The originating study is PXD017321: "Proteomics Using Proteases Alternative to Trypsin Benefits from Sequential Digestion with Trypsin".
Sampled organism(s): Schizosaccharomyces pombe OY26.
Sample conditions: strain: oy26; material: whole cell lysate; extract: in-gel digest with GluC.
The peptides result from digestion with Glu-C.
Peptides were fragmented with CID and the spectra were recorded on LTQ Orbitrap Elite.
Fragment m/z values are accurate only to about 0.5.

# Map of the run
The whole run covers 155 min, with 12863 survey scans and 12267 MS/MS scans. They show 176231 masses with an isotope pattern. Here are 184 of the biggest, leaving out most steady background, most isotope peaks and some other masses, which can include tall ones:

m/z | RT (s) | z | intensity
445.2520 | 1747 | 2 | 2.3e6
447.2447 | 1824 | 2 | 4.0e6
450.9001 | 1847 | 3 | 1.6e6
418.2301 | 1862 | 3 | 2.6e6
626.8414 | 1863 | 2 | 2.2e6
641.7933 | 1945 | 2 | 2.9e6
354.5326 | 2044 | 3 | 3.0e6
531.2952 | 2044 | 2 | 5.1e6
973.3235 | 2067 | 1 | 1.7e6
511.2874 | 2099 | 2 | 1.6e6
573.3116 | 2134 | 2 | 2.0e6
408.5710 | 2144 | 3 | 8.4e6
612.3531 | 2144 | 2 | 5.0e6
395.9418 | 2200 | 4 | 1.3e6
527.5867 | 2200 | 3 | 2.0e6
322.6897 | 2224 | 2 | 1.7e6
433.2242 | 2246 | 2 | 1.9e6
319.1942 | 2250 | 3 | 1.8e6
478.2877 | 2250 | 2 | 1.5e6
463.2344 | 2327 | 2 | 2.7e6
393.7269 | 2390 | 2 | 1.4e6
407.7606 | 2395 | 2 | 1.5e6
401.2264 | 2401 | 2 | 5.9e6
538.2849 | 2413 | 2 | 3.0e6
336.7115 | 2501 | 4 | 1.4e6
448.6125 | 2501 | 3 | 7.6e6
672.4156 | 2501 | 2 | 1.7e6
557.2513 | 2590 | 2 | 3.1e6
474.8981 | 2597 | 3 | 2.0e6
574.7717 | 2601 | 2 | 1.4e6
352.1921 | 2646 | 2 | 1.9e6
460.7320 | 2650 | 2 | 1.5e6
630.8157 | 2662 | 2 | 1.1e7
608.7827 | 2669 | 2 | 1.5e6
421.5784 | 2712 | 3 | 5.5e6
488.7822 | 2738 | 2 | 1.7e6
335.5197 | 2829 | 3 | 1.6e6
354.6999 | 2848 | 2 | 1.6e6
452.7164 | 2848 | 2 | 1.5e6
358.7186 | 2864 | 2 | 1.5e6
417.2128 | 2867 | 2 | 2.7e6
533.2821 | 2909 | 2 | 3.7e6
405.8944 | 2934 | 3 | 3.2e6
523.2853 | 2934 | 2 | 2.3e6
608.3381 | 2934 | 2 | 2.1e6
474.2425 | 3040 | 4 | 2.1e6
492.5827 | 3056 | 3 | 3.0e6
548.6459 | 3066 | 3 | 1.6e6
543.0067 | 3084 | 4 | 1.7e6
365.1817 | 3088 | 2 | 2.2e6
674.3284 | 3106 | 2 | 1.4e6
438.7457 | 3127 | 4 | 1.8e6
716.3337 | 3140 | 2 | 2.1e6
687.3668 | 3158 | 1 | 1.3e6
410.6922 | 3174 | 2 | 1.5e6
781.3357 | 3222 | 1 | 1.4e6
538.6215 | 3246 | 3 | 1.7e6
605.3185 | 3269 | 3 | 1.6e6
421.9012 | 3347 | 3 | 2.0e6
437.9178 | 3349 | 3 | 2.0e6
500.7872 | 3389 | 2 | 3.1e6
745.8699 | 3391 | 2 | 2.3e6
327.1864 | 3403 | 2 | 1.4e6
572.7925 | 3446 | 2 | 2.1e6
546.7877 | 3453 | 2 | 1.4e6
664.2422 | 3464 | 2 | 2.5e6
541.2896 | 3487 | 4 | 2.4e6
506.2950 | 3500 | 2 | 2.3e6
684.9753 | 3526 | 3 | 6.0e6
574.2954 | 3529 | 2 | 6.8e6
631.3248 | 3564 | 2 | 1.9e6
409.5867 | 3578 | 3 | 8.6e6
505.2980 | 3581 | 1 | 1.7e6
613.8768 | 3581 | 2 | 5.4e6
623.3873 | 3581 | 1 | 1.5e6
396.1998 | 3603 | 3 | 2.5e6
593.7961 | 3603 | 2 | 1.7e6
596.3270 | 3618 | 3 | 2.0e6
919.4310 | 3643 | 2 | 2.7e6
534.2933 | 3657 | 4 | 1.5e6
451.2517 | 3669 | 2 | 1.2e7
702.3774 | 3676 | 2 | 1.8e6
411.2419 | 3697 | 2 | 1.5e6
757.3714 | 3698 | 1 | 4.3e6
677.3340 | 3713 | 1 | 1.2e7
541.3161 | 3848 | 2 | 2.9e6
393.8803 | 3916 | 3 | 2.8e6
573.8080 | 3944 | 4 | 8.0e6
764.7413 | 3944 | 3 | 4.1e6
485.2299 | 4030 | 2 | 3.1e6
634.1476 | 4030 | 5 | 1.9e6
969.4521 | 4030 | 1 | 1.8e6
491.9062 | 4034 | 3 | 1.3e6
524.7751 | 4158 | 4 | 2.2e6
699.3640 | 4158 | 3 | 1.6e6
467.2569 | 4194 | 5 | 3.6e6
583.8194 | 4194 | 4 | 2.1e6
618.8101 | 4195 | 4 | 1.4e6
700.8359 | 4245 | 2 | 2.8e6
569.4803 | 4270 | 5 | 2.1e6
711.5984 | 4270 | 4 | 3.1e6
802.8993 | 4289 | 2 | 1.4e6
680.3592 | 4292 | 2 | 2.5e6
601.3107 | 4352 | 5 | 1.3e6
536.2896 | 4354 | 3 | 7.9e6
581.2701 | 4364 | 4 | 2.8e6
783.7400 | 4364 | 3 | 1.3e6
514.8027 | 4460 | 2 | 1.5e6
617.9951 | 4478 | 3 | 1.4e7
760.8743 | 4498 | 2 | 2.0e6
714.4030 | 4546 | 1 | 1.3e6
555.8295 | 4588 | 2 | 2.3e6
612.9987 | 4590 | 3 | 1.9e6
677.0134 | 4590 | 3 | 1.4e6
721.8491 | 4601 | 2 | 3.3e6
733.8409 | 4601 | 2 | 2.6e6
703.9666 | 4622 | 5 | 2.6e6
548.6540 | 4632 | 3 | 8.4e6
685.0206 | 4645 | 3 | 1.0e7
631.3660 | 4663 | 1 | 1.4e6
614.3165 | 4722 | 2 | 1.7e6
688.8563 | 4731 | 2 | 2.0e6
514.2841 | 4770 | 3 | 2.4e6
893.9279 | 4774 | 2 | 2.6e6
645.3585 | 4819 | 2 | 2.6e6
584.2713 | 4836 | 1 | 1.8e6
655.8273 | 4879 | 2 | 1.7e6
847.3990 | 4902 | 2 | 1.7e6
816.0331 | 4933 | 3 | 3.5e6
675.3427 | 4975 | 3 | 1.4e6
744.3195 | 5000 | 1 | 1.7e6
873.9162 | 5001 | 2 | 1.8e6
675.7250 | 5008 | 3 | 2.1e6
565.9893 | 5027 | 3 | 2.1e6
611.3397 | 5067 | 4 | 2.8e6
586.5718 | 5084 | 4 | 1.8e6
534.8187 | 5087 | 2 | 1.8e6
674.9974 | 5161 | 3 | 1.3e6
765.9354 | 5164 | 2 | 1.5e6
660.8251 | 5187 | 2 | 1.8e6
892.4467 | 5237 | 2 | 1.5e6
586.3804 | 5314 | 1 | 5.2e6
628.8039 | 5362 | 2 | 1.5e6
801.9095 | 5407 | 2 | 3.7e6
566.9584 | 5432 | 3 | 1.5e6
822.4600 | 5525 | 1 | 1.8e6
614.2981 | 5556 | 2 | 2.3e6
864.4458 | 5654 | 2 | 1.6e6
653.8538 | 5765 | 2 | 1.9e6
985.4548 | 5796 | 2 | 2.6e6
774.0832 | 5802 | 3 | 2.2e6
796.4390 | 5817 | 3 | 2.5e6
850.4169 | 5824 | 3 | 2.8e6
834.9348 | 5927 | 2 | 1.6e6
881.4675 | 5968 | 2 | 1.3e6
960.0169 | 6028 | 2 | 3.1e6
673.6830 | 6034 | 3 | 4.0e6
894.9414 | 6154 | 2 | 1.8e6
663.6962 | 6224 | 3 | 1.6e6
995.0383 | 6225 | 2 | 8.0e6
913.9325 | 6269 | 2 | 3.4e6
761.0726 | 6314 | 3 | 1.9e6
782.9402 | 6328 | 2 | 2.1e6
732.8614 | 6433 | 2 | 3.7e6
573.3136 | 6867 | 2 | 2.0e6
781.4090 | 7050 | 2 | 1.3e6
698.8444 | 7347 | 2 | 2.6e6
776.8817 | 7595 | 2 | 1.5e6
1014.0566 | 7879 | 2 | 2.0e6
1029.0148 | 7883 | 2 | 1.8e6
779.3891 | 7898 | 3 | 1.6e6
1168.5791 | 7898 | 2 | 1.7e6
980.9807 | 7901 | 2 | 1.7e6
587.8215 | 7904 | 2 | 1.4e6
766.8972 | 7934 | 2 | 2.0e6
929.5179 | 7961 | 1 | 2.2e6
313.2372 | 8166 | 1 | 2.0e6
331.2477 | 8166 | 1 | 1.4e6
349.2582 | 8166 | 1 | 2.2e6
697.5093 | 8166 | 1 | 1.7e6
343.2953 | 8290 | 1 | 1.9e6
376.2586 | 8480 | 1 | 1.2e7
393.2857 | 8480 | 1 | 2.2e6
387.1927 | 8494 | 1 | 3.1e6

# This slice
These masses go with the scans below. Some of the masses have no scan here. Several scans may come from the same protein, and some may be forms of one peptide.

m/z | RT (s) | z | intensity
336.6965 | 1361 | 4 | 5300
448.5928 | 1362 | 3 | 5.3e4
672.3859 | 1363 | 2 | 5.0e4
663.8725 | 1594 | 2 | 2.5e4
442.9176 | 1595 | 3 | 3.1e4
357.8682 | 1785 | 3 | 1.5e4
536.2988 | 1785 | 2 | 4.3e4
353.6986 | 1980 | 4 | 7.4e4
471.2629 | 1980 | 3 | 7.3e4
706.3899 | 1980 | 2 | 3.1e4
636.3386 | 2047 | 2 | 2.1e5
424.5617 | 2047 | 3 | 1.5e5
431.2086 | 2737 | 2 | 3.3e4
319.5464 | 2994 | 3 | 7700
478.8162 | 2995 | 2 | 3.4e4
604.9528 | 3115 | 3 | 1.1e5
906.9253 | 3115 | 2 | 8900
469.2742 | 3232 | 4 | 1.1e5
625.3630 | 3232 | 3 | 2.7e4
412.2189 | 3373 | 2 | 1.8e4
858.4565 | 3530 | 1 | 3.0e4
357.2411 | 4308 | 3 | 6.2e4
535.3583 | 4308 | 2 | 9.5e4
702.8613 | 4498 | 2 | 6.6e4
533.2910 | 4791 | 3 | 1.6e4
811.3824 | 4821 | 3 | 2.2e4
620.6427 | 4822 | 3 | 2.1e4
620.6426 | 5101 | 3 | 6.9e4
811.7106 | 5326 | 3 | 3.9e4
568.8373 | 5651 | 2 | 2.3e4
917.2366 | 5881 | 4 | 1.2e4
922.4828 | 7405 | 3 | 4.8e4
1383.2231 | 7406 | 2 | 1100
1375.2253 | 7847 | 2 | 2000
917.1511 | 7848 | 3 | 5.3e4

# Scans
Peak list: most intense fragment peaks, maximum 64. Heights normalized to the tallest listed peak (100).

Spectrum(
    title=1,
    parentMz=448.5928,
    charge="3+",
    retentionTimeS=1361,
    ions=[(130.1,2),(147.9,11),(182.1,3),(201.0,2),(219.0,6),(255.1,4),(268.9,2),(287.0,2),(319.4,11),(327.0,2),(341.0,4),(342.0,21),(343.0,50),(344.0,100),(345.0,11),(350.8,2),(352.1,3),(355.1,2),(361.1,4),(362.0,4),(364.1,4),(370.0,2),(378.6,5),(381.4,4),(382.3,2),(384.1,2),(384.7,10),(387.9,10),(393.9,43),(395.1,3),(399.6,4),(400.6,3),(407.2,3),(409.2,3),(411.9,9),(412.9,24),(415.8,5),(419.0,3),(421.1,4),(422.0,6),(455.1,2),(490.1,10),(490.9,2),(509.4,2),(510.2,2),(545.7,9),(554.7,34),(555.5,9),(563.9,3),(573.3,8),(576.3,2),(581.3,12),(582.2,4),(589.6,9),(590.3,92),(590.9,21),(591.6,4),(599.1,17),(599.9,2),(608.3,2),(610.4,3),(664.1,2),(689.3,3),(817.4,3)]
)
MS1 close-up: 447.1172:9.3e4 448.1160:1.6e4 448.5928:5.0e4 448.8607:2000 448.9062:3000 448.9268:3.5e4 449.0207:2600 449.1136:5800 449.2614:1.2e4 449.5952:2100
What it could be:
#1 QAAKKKAKAAEAE, probability 0.99
Source protein: Probable asparagine--tRNA ligase, cytoplasmic (nrs1, O94567)
Peaks accounted for: y1 147.9, b2-H2O 182.1, y2 219.0, b6-H2O++ 319.4, y8++ 409.2, y5 490.1, y5 13C 490.9, b11-H2O++ or b11-NH3++ 554.7, b12-H2O++ or b12-NH3++ 590.3, b12++ 599.1, y12++ 608.3, y7 689.3, y8 817.4

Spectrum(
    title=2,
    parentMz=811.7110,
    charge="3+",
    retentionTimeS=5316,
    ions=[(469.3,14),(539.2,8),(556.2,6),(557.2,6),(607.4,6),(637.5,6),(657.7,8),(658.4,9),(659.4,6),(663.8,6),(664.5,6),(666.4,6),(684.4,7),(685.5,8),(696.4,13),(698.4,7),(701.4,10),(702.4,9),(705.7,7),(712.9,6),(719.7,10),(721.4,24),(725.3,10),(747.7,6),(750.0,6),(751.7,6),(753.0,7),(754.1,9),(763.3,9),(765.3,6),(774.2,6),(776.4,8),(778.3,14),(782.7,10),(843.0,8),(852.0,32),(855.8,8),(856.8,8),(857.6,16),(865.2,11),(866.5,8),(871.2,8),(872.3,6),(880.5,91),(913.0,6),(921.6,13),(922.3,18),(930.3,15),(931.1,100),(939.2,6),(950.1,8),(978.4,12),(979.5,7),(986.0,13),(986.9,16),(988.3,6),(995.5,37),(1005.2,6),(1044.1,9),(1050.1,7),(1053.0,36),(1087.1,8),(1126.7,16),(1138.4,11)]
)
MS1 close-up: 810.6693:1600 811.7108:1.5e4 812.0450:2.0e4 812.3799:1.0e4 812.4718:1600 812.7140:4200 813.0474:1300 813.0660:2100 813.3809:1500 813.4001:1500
What it could be:
#1 ASGNDETGN(deam)GSQTSPFKTAIHALE, probability 0.70
#2 ASGN(deam)DETGNGSQTSPFKTAIHALE, probability 0.05
#3 something else, probability 0.25
These differ only in where the modification sits.
Source protein: Probable asparagine--tRNA ligase, cytoplasmic (nrs1, O94567), if the peptide is right
Peaks accounted for (best match): y4 469.3, b6-H2O 556.2, b22+++ 725.3, b16++ 776.4, y18-H2O++ 921.6, y20++ 1053.0, b22++ 1087.1, y10 1126.7, y22++ 1138.4

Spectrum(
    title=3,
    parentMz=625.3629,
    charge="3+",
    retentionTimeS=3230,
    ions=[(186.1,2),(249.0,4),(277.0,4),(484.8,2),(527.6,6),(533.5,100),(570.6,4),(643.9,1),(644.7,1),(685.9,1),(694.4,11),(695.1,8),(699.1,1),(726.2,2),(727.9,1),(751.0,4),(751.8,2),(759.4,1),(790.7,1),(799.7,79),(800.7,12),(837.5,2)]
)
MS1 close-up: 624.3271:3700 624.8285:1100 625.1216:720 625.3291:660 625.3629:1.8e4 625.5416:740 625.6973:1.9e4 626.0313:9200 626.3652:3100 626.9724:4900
What it could be:
#1 FEPITTNALKKAKKGVE, probability 0.90
Source protein: Probable asparagine--tRNA ligase, cytoplasmic (nrs1, O94567)
Peaks accounted for: a2 249.0, b2 277.0, y15+++ 533.5, y13++ 694.4, y14++ 751.0, y15++ 799.7

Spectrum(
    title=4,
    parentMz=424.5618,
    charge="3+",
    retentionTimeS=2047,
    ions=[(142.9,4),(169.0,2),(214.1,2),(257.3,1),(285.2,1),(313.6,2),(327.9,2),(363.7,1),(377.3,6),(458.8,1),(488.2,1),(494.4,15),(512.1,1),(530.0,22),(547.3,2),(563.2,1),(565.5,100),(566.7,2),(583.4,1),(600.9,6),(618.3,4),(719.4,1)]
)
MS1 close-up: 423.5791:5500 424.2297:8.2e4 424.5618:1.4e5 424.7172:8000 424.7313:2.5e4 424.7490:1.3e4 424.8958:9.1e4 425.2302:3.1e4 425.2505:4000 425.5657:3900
What it could be:
#1 AAAAARAAAAKEAE, probability 0.98
Source protein: Probable asparagine--tRNA ligase, cytoplasmic (nrs1, O94567)
Peaks accounted for: b2 142.9, b8++ 327.9, y12+++ 377.3, y10++ 494.4, y11++ 530.0, y12++ 565.5, b7 583.4, y13++ 600.9, y6 618.3

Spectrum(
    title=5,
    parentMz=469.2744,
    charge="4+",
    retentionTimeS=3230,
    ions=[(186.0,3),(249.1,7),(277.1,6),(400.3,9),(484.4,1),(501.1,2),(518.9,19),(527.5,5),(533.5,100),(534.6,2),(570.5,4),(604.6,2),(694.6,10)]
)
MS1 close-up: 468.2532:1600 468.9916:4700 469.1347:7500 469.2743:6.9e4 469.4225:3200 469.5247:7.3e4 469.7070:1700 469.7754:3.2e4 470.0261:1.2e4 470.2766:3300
The same neutral mass as scan 3, at another charge and at about the same time. Recurring here: scan 3's b2, y13++ and y15+++.
What it could be:
#1 FEPITTNALKKAKKGVE, probability 0.60
#2 something else, probability 0.40
Source protein: Probable asparagine--tRNA ligase, cytoplasmic (nrs1, O94567), if the peptide is right
Peaks accounted for: a2 249.1, b2 277.1, y15+++ 533.5, y13++ 694.6

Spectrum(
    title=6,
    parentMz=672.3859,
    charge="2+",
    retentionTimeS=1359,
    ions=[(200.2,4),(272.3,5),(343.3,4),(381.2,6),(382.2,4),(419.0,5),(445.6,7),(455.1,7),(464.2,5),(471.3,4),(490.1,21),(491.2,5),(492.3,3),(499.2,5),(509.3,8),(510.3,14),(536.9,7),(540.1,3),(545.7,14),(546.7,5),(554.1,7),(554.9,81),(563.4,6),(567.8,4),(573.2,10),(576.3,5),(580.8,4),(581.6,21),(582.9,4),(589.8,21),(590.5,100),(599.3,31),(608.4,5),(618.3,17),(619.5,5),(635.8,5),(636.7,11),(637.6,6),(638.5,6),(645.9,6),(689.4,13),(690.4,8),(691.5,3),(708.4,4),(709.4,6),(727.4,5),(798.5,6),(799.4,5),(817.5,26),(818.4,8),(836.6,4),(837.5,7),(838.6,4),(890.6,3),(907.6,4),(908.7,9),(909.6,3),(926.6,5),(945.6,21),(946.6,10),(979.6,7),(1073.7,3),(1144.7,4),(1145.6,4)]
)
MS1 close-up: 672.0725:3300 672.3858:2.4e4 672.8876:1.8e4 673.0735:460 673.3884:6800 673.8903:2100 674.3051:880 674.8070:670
Same neutral mass as scan 1, in a different charge state and at about the same time. Recurring here: that scan's y5, y7, y8 and y12++.
What it could be:
#1 QAAKKKAKAAEAE, probability 0.99
Source protein: Probable asparagine--tRNA ligase, cytoplasmic (nrs1, O94567)
Peaks accounted for: b2 200.2, b4-H2O 381.2, y5 490.1, y5 13C 491.2, b5-H2O 509.3, b5-NH3 510.3, y11++ 573.2, b12++ or y12-H2O++ 599.3, y12++ 608.4, y6 618.3, y6 13C 619.5, b6-NH3 638.5, y7 689.4, b7-H2O 708.4, b7-NH3 709.4, y8 817.5, y8 13C 818.4, b8-H2O 836.6, b8-NH3 837.5, b8-NH3 13C 838.6, b9-H2O 907.6, y9 945.6, y9 13C 946.6, b10-NH3 979.6, y10 1073.7, y11 1144.7, y11 13C 1145.6

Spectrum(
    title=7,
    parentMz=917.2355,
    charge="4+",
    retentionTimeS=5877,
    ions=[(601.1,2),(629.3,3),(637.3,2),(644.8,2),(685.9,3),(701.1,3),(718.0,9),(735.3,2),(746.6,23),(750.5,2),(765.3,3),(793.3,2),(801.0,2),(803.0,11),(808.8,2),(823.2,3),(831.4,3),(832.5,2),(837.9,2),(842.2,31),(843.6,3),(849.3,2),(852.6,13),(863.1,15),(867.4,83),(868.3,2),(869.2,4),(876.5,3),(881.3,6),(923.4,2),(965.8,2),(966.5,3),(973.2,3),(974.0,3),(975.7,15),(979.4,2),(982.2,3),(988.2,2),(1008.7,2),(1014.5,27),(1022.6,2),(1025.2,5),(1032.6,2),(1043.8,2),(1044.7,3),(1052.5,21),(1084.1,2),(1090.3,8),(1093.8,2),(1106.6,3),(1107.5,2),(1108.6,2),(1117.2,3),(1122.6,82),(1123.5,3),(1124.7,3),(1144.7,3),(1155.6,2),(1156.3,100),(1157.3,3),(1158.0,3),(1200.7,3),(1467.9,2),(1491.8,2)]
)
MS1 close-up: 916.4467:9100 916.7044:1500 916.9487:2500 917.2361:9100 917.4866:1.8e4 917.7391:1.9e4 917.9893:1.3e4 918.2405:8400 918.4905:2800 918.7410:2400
What it could be:
#1 TVTPINPTNQPYKYVFVVIGPAGSGKTTMAKAVSE, probability 0.90
Source protein: Probable gluconokinase (SPAC4G9.12, Q10242)
Peaks accounted for: y15++ 718.0, y7 735.3, y16++ 746.6, y17++ 803.0, y18++ 852.6, y25+++ 867.4, y20++ 975.7, y29+++ 1014.5, y21++ 1025.2, y30+++ 1052.5, y22++ 1106.6, y11 1122.6, y11 13C 1123.5, y33+++ or b21-H2O++ 1156.3, b22++ 1200.7, y16 1491.8

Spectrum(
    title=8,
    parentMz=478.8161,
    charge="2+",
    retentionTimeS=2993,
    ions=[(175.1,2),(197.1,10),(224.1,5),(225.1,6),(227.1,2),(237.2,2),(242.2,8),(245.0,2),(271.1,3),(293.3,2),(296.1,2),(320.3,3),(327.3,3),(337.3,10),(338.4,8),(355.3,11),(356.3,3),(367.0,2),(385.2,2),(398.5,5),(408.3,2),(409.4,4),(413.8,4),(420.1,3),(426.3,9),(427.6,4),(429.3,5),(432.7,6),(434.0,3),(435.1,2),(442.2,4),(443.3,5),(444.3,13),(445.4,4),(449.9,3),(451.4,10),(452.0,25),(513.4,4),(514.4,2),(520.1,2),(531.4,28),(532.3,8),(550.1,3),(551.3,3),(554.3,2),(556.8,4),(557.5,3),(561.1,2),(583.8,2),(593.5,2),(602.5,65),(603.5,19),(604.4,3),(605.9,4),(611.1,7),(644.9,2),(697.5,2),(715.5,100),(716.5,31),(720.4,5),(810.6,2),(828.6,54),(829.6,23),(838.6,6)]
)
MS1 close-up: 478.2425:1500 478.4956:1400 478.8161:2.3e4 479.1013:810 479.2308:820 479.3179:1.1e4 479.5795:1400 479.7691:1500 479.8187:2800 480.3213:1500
What it could be:
#1 KLIASGVIR, probability 0.99
Source protein: Heat shock protein sti1 homolog (sti1, Q9USI5)
Peaks accounted for: b2-NH3 225.1, b2 242.2, a3 327.3, b3-H2O 337.3, b3 355.3, b3 13C 356.3, b4-H2O 408.3, b4-NH3 409.4, b4 426.3, y4 444.3, y4 13C 445.4, y5 531.4, y5 13C 532.3, y6 602.5, y6 13C 603.5, y7-H2O 697.5, y7 715.5, y7 13C 716.5, y8-H2O 810.6, y8 828.6, y8 13C 829.6

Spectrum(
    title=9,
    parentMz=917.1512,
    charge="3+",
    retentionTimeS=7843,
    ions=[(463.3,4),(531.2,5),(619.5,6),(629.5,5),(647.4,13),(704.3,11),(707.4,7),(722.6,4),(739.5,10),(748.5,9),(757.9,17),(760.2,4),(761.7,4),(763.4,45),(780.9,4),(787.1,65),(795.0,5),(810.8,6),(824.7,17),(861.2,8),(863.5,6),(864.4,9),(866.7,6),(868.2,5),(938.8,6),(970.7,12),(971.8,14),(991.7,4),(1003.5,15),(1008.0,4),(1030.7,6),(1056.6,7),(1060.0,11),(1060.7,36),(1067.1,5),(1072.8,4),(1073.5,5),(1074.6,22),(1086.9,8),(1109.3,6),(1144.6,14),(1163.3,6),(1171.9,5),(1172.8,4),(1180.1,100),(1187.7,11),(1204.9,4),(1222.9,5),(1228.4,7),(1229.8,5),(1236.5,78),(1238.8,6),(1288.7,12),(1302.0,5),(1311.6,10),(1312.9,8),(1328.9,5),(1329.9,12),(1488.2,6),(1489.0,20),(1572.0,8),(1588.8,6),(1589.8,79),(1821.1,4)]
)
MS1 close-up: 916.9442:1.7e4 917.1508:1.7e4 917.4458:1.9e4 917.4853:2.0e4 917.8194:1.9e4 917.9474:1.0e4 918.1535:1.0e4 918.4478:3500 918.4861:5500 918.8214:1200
What it could be:
#1 VLGILQDPAMQAILGQARENPAALME, probability 0.90
Source protein: Heat shock protein sti1 homolog (sti1, Q9USI5)
Peaks accounted for: y4 463.3, b7 739.5, b18++ 938.8, b19++ 1003.5, y9 1030.7, b20++ 1060.0, b22++ 1144.6, b23++ 1180.1, y11 1229.8, b24++ 1236.5, b25++ 1302.0

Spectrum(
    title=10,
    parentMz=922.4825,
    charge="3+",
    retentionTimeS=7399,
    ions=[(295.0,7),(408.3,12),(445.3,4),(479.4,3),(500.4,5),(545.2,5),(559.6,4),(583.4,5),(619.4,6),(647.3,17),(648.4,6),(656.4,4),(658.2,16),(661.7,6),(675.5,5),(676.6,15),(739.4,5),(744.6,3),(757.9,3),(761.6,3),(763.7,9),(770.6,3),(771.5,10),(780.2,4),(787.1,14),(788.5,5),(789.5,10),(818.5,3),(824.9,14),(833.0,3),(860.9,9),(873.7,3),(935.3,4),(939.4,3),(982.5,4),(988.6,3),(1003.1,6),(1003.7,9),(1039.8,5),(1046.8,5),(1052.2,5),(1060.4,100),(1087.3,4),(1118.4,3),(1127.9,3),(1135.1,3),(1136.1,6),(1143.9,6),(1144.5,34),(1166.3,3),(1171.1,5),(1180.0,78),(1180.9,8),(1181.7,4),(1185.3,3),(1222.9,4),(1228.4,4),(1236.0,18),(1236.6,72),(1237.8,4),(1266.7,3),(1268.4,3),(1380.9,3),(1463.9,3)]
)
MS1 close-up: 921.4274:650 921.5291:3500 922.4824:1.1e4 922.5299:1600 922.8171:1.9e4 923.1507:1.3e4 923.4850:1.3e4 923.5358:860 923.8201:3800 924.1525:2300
Relative to scan 9, the neutral mass is about 15.99 Da heavier. The peaks in common include that scan's b7, b19++, b20++, b22++, b23++ and b24++.
What it could be:
#1 VLGILQDPAMQAILGQARENPAALM(ox)E, probability 0.90
Source protein: Heat shock protein sti1 homolog (sti1, Q9USI5)
Peaks accounted for: y2 295.0, y3 408.3, y6 647.3, y6 13C 648.4, b7 739.4, b8-H2O 818.5, b16++ 824.9, b17++ 860.9, b19++ 1003.1, b20++ 1060.4, b22++ 1144.5, b23++ 1180.0, b24++ 1236.6, b14 1463.9

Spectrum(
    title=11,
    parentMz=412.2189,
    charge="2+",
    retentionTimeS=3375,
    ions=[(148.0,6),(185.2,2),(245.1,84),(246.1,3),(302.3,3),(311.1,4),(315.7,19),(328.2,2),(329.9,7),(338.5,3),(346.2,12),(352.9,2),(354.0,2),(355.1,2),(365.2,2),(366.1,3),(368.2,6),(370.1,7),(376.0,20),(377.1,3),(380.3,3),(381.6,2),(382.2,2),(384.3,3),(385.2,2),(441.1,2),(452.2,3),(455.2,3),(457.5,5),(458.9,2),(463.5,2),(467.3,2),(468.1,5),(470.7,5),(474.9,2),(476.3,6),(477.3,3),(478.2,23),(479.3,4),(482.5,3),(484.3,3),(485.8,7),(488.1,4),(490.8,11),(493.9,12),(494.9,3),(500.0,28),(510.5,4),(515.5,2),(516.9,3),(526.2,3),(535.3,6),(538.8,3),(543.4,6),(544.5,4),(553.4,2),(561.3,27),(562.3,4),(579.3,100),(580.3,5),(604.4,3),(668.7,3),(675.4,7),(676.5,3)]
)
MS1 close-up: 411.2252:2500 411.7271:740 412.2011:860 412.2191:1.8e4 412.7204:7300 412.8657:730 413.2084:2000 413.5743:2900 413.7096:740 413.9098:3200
What it could be:
#1 HNILTPE, probability 0.75
#2 something else, probability 0.25
Source protein: Probable asparagine--tRNA ligase, cytoplasmic (nrs1, O94567), if the peptide is right
Peaks accounted for: y1 148.0, y2 245.1, y3 346.2, b3 365.2, b4 478.2, b4 13C 479.3, b5-H2O 561.3, b5 579.3, b5 13C 580.3

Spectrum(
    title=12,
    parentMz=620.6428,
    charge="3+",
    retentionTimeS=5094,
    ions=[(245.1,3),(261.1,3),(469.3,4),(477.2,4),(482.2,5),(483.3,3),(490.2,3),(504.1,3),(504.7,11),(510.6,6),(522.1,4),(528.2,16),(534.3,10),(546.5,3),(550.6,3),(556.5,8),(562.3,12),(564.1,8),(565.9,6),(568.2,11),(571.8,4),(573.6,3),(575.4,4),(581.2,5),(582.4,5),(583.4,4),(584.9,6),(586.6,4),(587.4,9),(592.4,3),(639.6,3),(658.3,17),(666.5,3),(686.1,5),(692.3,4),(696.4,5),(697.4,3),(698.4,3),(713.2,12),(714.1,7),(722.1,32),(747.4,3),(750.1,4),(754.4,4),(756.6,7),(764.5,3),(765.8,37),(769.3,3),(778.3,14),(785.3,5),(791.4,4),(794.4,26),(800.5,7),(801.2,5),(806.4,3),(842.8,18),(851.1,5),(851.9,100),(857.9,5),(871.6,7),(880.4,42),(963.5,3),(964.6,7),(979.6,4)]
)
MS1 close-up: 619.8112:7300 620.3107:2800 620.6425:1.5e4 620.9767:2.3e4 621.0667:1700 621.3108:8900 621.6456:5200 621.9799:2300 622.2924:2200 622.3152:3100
What it could be:
#1 TGN(deam)GSQTSPFKTAIHALE, probability 0.35
#2 TGNGSQ(deam)TSPFKTAIHALE, probability 0.20
#3 something else, probability 0.45
These differ only in where the modification sits.
Source protein: Probable asparagine--tRNA ligase, cytoplasmic (nrs1, O94567), if the peptide is right
Peaks accounted for (best match): y2 261.1, y4 469.3, b6-H2O or b16-H2O+++ 528.2, b16+++ 534.3, y10++ 564.1, y16+++ 568.2, y5 582.4, y17+++ 587.4, y12++ 658.3, b14++ 696.4, y13-H2O++ 713.2, y13++ 722.1, y7 754.4, y14++ 765.8, y15++ 794.4, b16++ 800.5, y16-H2O++ or y16-NH3++ 842.8, y16++ 851.9, y17++ 880.4

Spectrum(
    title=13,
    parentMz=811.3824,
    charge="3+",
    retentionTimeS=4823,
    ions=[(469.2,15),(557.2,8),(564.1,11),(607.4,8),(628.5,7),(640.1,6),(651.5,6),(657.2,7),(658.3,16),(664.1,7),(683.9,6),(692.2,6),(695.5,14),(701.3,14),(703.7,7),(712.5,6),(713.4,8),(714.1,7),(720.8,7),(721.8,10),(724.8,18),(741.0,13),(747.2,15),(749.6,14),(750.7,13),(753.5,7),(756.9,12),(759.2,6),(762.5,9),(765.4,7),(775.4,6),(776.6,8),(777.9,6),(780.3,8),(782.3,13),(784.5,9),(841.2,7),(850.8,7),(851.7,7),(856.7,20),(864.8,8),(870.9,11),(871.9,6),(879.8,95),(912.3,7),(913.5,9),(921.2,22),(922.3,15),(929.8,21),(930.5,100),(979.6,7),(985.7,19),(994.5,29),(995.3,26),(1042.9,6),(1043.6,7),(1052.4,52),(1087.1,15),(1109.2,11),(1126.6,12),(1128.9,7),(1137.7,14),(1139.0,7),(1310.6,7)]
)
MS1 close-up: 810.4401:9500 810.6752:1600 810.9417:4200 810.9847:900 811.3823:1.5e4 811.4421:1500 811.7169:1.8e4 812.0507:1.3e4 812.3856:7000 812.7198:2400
What it could be:
#1 ASGNDETGNGSQTSPFKTAIHALE, probability 0.99
Source protein: Probable asparagine--tRNA ligase, cytoplasmic (nrs1, O94567)
Peaks accounted for: y4 469.2, b6-NH3 557.2, y11++ 607.4, b7-H2O 657.2, b7-NH3 or y12++ 658.3, b21+++ 701.3, y13++ 721.8, b22+++ 724.8, b23+++ 762.5, y14++ 765.4, y17++ 879.8, y18-H2O++ 921.2, y18++ 929.8, y19-H2O++ 985.7, y19++ 994.5, y20++ 1052.4, y21++ 1109.2, y10 1126.6, y22++ 1137.7

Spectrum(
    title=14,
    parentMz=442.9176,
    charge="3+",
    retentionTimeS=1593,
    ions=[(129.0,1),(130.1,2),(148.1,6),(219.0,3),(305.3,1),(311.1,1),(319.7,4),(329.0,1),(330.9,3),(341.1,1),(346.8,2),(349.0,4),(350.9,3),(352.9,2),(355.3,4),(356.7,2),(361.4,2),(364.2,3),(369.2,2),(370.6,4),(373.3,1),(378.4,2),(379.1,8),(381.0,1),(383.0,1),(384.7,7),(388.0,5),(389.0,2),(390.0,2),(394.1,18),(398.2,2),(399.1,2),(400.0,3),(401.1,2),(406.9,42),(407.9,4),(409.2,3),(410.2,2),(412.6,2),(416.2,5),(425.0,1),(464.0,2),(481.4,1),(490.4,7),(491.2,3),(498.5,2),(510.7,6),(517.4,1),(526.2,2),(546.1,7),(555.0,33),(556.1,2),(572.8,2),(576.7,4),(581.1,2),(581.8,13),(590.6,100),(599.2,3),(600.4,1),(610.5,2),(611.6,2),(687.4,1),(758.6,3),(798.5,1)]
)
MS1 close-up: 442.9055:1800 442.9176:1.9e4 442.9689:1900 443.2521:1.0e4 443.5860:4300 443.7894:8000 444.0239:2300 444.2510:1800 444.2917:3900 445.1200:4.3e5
What it could be:
#1 (pyro)-QAAKKKAKAAEAE, probability 0.99
Source protein: Probable asparagine--tRNA ligase, cytoplasmic (nrs1, O94567)
Peaks accounted for: y1 148.1, b7++ 355.3, b12+++ 394.1, b11++ 555.0, b12-H2O++ or b12-NH3++ 581.8, b12++ 590.6

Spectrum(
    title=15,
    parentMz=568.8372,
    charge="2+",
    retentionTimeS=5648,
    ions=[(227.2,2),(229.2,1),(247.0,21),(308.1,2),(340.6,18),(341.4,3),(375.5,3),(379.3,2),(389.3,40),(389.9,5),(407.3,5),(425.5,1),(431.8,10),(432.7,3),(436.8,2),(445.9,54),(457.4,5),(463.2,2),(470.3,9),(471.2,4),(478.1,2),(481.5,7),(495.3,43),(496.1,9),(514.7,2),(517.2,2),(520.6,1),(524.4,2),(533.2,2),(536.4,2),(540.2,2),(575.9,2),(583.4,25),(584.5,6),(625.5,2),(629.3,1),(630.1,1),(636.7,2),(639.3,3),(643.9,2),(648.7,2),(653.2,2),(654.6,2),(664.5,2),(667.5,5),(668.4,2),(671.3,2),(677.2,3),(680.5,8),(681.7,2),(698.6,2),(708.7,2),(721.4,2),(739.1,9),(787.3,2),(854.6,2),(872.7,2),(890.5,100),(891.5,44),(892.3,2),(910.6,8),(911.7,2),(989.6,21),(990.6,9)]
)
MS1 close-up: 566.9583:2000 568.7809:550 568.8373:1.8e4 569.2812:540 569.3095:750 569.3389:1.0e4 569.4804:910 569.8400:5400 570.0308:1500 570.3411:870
What it could be: no confident match

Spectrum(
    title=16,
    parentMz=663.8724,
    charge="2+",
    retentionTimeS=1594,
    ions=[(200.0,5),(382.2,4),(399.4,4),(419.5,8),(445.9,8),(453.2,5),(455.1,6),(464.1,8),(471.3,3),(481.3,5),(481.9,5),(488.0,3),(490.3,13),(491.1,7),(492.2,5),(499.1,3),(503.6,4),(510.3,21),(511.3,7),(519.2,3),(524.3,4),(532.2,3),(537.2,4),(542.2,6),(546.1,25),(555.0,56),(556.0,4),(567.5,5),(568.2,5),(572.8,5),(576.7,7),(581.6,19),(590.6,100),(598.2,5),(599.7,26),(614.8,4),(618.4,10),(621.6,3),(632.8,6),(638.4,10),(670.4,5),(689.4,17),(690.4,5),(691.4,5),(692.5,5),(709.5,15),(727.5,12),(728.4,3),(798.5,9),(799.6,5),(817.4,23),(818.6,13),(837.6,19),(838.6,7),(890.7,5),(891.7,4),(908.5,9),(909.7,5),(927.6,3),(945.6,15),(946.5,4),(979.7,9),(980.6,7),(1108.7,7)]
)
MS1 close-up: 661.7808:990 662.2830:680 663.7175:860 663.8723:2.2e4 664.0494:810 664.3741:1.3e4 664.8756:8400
Compared with scan 1, the neutral mass is about 17.03 Da lighter. The peaks in common include that scan's y5, y7 and y8. Shifted by that mass, divided by the ion's charge: scan 1's b12++ to 590.6.
What it could be:
#1 (pyro)-QAAKKKAKAAEAE, probability 0.99
Source protein: Probable asparagine--tRNA ligase, cytoplasmic (nrs1, O94567)
Peaks accounted for: b4 382.2, y5 490.3, b5 510.3, b5 13C 511.3, b11++ 555.0, b12-H2O++ 581.6, b12++ 590.6, y6 618.4, b6 638.4, y7 689.4, y7 13C 690.4, b7-H2O 691.4, b7 709.5, y8 817.4, y8 13C 818.6, b8 837.6, b8 13C 838.6, b9-H2O 890.7, b9 908.5, b9 13C 909.7, y9-H2O 927.6, y9 945.6, y9 13C 946.5, b10 979.7, b10 13C 980.6, b11 1108.7

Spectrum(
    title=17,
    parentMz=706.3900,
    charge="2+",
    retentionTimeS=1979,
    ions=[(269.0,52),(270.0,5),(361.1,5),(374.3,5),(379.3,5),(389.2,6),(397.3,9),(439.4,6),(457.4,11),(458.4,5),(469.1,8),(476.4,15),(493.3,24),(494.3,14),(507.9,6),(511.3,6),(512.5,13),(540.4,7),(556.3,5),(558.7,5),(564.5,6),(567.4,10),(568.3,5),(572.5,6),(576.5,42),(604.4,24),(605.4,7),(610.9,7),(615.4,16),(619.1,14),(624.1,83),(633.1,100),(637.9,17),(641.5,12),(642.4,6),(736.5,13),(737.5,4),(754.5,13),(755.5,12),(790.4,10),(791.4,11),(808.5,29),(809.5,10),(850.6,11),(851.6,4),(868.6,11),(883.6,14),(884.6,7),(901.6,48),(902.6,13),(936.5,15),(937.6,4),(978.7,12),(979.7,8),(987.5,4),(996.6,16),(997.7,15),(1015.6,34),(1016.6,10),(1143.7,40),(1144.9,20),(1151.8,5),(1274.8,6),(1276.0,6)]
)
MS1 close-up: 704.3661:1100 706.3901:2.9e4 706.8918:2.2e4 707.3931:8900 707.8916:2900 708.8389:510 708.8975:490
What it could be:
#1 HMKNPTVKSKIE, probability 0.99
Source protein: Heat shock protein sti1 homolog (sti1, Q9USI5)
Peaks accounted for: b2 269.0, b3-H2O 379.3, y3 389.2, b3 397.3, y4 476.4, b4-H2O 493.3, b4 511.3, b9++ 512.5, y10++ 572.5, b10++ 576.5, y5 604.4, y5 13C 605.4, b11-H2O++ 624.1, b11++ 633.1, y11++ 637.9, b7-H2O 790.4, b7-NH3 791.4, b7 808.5, b7 13C 809.5, y8-H2O 883.6, y8 901.6, y8 13C 902.6, b8 936.5, b8 13C 937.6, y9 1015.6, y9 13C 1016.6, y10 1143.7, y10 13C 1144.9, b10 1151.8, y11 1274.8, y11 13C 1276.0

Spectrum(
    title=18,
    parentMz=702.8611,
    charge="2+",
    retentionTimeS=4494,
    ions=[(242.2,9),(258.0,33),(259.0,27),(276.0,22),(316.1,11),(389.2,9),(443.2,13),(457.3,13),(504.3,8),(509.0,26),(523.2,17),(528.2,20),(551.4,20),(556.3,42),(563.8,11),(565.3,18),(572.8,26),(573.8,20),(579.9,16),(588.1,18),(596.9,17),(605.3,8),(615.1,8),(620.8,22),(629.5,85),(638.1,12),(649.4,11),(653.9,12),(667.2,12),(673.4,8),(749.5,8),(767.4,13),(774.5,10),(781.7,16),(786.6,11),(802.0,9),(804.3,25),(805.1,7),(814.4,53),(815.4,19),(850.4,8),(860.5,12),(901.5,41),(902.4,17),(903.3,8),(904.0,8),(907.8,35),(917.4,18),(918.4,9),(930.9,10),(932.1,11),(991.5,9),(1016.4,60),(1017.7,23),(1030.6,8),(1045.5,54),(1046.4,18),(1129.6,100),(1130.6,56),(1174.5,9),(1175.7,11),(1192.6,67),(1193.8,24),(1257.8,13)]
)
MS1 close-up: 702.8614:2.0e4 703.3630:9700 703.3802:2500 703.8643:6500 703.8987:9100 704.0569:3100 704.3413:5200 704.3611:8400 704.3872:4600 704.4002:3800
What it could be:
#1 IVGGSMRISDIQE, probability 0.99
Source protein: Probable asparagine--tRNA ligase, cytoplasmic (nrs1, O94567)
Peaks accounted for: a3 242.2, y2 276.0, y3 389.2, y4 504.3, y11++ 596.9, b12++ 629.5, a7 673.4, b8 814.4, b8 13C 815.4, y7 860.5, b9 901.5, b9 13C 902.4, y8 991.5, b10 1016.4, b11 1129.6, b11 13C 1130.6, y11-H2O 1174.5, y11 1192.6, y11 13C 1193.8

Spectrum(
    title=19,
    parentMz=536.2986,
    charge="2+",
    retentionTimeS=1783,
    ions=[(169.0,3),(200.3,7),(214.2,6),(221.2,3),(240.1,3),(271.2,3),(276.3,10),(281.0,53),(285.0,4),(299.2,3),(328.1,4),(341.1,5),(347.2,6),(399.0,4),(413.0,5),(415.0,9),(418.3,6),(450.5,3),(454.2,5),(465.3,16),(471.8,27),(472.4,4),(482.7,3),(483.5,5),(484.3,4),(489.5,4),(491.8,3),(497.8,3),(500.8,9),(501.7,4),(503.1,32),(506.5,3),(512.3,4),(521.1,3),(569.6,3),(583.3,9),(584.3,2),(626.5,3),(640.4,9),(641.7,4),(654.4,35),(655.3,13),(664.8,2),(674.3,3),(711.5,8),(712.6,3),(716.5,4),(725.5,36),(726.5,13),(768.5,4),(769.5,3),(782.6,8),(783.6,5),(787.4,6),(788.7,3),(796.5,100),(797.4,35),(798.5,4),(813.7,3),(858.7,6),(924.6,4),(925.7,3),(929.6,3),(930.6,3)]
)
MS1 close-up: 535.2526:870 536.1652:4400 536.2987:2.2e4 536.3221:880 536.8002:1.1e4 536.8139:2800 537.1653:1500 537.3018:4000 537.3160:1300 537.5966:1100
Compared with scan 4, the neutral mass is about 200.08 Da lighter. Recurring here: scan 4's b7. Moved by the same mass, divided by the ion's charge: scan 4's y6 to 418.3 (y4 here), y12++ to 465.3 (y10++ here), y13++ to 500.8 (y11++ here).
What it could be:
#1 AAAAARAAAAKE, probability 0.99
Source protein: Probable asparagine--tRNA ligase, cytoplasmic (nrs1, O94567)
Peaks accounted for: b3 214.2, y2 276.3, y6++ 281.0, y3 347.2, y4 418.3, y10++ 465.3, y11++ 500.8, b6 512.3, b7 583.3, b7 13C 584.3, b8 654.4, b8 13C 655.3, y7 716.5, b9 725.5, b9 13C 726.5, a10 768.5, y8 787.4, b10 796.5, b10 13C 797.4, b11 924.6, b11 13C 925.7, y10 929.6

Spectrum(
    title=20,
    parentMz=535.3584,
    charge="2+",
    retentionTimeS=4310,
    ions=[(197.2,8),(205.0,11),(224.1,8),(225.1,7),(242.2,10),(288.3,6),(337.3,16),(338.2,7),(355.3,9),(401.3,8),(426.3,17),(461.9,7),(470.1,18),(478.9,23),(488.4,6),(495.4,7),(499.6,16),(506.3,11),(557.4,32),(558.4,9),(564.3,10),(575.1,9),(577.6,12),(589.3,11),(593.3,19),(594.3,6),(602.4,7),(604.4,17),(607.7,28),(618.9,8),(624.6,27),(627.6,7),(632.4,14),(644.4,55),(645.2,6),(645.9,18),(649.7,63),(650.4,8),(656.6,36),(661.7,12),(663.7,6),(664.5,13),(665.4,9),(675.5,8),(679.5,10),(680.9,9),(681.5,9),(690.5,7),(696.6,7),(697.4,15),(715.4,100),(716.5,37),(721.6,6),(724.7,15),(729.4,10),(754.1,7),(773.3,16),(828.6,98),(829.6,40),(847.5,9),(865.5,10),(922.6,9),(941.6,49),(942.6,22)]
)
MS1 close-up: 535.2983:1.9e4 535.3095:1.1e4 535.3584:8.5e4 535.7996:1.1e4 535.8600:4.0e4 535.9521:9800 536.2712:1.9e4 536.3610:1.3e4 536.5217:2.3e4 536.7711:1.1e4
Against scan 8, the neutral mass is about 113.08 Da heavier. Shared peaks include scan 8's b2, b3 and b4. Shifted by that mass: scan 8's y4 to 557.4 (y5 here), y5 to 644.4 (y6 here), y6 to 715.4 (y7 here), y7 to 828.6 (y8 here), y8 to 941.6 (y9 here).
What it could be:
#1 KLIASGVIRL, probability 0.99
Source protein: Heat shock protein sti1 homolog (sti1, Q9USI5)
Peaks accounted for: b2-H2O 224.1, b2 242.2, y2 288.3, b3-H2O 337.3, b3 355.3, y3 401.3, b4 426.3, b5-H2O 495.4, y5 557.4, y5 13C 558.4, y6 644.4, y6 13C 645.2, y7 715.4, y7 13C 716.5, y8 828.6, y8 13C 829.6, y9 941.6, y9 13C 942.6

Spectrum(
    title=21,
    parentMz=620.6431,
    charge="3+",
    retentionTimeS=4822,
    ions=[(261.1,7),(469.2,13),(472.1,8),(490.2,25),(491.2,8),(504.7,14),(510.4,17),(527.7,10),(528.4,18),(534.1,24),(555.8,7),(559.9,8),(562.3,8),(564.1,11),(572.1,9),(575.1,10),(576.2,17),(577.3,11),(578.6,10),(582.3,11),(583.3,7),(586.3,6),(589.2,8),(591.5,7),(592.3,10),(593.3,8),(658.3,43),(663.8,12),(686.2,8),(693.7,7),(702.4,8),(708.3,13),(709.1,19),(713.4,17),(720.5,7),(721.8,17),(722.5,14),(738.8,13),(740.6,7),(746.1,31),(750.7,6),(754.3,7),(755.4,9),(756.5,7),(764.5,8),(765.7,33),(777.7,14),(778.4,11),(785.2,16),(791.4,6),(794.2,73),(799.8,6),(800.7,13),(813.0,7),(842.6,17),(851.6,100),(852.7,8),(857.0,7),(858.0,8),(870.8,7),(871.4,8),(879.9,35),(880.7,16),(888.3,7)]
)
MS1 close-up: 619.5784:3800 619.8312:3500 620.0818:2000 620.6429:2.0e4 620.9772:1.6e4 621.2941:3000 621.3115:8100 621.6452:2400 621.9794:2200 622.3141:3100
Relative to scan 13, the neutral mass is about 572.22 Da lighter. Shared peaks include that scan's y4, y13++, y14++ and y17++. Shifted by that mass, divided by the ion's charge: scan 13's y22++ to 851.6 (y16++ here).
What it could be:
#1 TGN(deam)GSQTSPFKTAIHALE, probability 0.70
#2 something else, probability 0.30
Source protein: Probable asparagine--tRNA ligase, cytoplasmic (nrs1, O94567), if the peptide is right
Peaks accounted for: y2 261.1, y4 469.2, y5 582.3, y12++ 658.3, y13++ 721.8, y7 754.3, y14++ 765.7, b16-H2O++ 791.4, y15++ 794.2, b16++ 800.7, y16++ 851.6, b17++ 857.0, y17++ 879.9

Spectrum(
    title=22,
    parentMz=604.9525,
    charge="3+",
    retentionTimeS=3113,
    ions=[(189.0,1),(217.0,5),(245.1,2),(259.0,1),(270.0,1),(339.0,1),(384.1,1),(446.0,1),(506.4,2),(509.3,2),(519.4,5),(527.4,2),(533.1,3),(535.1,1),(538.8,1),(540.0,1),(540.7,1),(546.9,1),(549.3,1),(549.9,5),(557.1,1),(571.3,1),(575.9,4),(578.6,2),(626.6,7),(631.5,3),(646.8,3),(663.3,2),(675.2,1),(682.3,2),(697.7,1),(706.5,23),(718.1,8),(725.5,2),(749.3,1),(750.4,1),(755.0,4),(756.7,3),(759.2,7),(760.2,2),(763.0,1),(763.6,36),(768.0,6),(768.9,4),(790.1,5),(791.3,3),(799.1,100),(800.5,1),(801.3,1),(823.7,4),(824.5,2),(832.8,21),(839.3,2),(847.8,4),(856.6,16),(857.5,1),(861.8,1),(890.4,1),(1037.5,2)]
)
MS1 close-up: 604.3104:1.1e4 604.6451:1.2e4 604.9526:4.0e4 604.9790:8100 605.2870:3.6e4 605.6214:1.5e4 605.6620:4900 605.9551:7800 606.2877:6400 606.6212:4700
What it could be:
#1 TDANC(cam)TIFVKKNGSEE, probability 0.99
Source protein: Probable asparagine--tRNA ligase, cytoplasmic (nrs1, O94567)
Peaks accounted for: b2 217.0, y9++ 519.4, y14+++ 533.1, y11++ 626.6, y12++ 706.5, b7-NH3 759.2, b7-NH3 13C 760.2, y13++ 763.6, y14++ 799.1, y15++ 856.6

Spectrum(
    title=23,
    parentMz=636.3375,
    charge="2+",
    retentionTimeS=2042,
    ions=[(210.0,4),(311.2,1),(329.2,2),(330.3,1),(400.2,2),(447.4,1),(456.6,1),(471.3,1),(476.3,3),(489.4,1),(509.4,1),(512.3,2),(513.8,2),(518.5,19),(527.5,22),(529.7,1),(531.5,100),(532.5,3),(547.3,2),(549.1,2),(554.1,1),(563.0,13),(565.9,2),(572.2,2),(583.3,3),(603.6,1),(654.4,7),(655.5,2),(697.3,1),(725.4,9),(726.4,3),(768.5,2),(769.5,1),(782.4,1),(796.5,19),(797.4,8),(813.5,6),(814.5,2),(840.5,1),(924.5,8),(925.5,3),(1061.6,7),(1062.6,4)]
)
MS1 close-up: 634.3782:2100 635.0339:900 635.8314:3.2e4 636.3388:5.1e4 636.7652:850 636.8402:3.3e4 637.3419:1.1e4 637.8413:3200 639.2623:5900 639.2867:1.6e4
Against scan 19, this peptide measures about 200.08 Da heavier. Shared peaks include that scan's b6, b7, b8, b9, b10 and b11. Shifted by that mass: that scan's y2 to 476.3 (y4 here), y3 to 547.3 (y5 here).
What it could be:
#1 AAAAARAAAAKEAE, probability 0.99
Source protein: Probable asparagine--tRNA ligase, cytoplasmic (nrs1, O94567)
Peaks accounted for: y4 476.3, b6 512.3, b12-H2O++ 518.5, b12++ 527.5, y5 547.3, b13++ 563.0, b7 583.3, b8 654.4, b8 13C 655.5, b9 725.4, b9 13C 726.4, b10 796.5, b10 13C 797.4, b11 924.5, b11 13C 925.5

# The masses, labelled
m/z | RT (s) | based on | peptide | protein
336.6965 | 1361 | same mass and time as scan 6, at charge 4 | QAAKKKAKAAEAE | nrs1
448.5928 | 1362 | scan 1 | QAAKKKAKAAEAE | nrs1
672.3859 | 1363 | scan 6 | QAAKKKAKAAEAE | nrs1
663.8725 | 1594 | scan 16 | (pyro)-QAAKKKAKAAEAE | nrs1
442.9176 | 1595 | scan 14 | (pyro)-QAAKKKAKAAEAE | nrs1
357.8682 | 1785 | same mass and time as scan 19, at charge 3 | AAAAARAAAAKE | nrs1
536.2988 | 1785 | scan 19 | AAAAARAAAAKE | nrs1
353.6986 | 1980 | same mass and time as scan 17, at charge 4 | HMKNPTVKSKIE | sti1
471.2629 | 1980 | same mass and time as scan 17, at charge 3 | HMKNPTVKSKIE | sti1
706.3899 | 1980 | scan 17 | HMKNPTVKSKIE | sti1
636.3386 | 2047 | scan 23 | AAAAARAAAAKEAE | nrs1
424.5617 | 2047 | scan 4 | AAAAARAAAAKEAE | nrs1
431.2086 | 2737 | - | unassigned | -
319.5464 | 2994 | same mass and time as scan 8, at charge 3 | KLIASGVIR | sti1
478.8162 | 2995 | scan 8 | KLIASGVIR | sti1
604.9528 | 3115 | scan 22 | TDANC(cam)TIFVKKNGSEE | nrs1
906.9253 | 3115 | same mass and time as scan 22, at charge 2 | TDANC(cam)TIFVKKNGSEE | nrs1
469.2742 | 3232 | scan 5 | FEPITTNALKKAKKGVE (uncertain) | nrs1, if the peptide is right
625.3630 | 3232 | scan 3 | FEPITTNALKKAKKGVE | nrs1
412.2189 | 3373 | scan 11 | HNILTPE (uncertain) | nrs1, if the peptide is right
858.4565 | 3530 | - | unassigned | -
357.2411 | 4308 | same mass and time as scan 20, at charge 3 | KLIASGVIRL | sti1
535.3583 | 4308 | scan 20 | KLIASGVIRL | sti1
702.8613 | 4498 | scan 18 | IVGGSMRISDIQE | nrs1
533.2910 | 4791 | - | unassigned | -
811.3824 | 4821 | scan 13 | ASGNDETGNGSQTSPFKTAIHALE | nrs1
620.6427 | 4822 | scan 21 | TGN(deam)GSQTSPFKTAIHALE (uncertain) | nrs1, if the peptide is right
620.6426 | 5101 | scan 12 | TGN(deam)GSQTSPFKTAIHALE (only a guess) | nrs1, if the peptide is right
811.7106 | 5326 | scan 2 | ASGNDETGN(deam)GSQTSPFKTAIHALE (uncertain) | nrs1, if the peptide is right
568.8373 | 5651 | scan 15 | unassigned | -
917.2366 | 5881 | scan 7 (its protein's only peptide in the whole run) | TVTPINPTNQPYKYVFVVIGPAGSGKTTMAKAVSE | SPAC4G9.12 (rests on one peptide)
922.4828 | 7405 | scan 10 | VLGILQDPAMQAILGQARENPAALM(ox)E | sti1
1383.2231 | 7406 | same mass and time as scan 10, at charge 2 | VLGILQDPAMQAILGQARENPAALM(ox)E | sti1
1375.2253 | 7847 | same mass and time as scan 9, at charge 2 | VLGILQDPAMQAILGQARENPAALME | sti1
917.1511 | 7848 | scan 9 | VLGILQDPAMQAILGQARENPAALME | sti1

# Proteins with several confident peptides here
- Scans 1, 3, 4, 6, 13, 14, 16, 18, 19, 22 and 23: 7 peptides of Probable asparagine--tRNA ligase, cytoplasmic (nrs1, O94567). These scans cover residues 24-107 and 492-504 of its 568 residues. Scans 2, 5, 11, 12 and 21 may belong here too.
- Scans 8, 9, 10, 17 and 20: 4 peptides of Heat shock protein sti1 homolog (sti1, Q9USI5). These scans cover residues 543-590 of its 591 residues.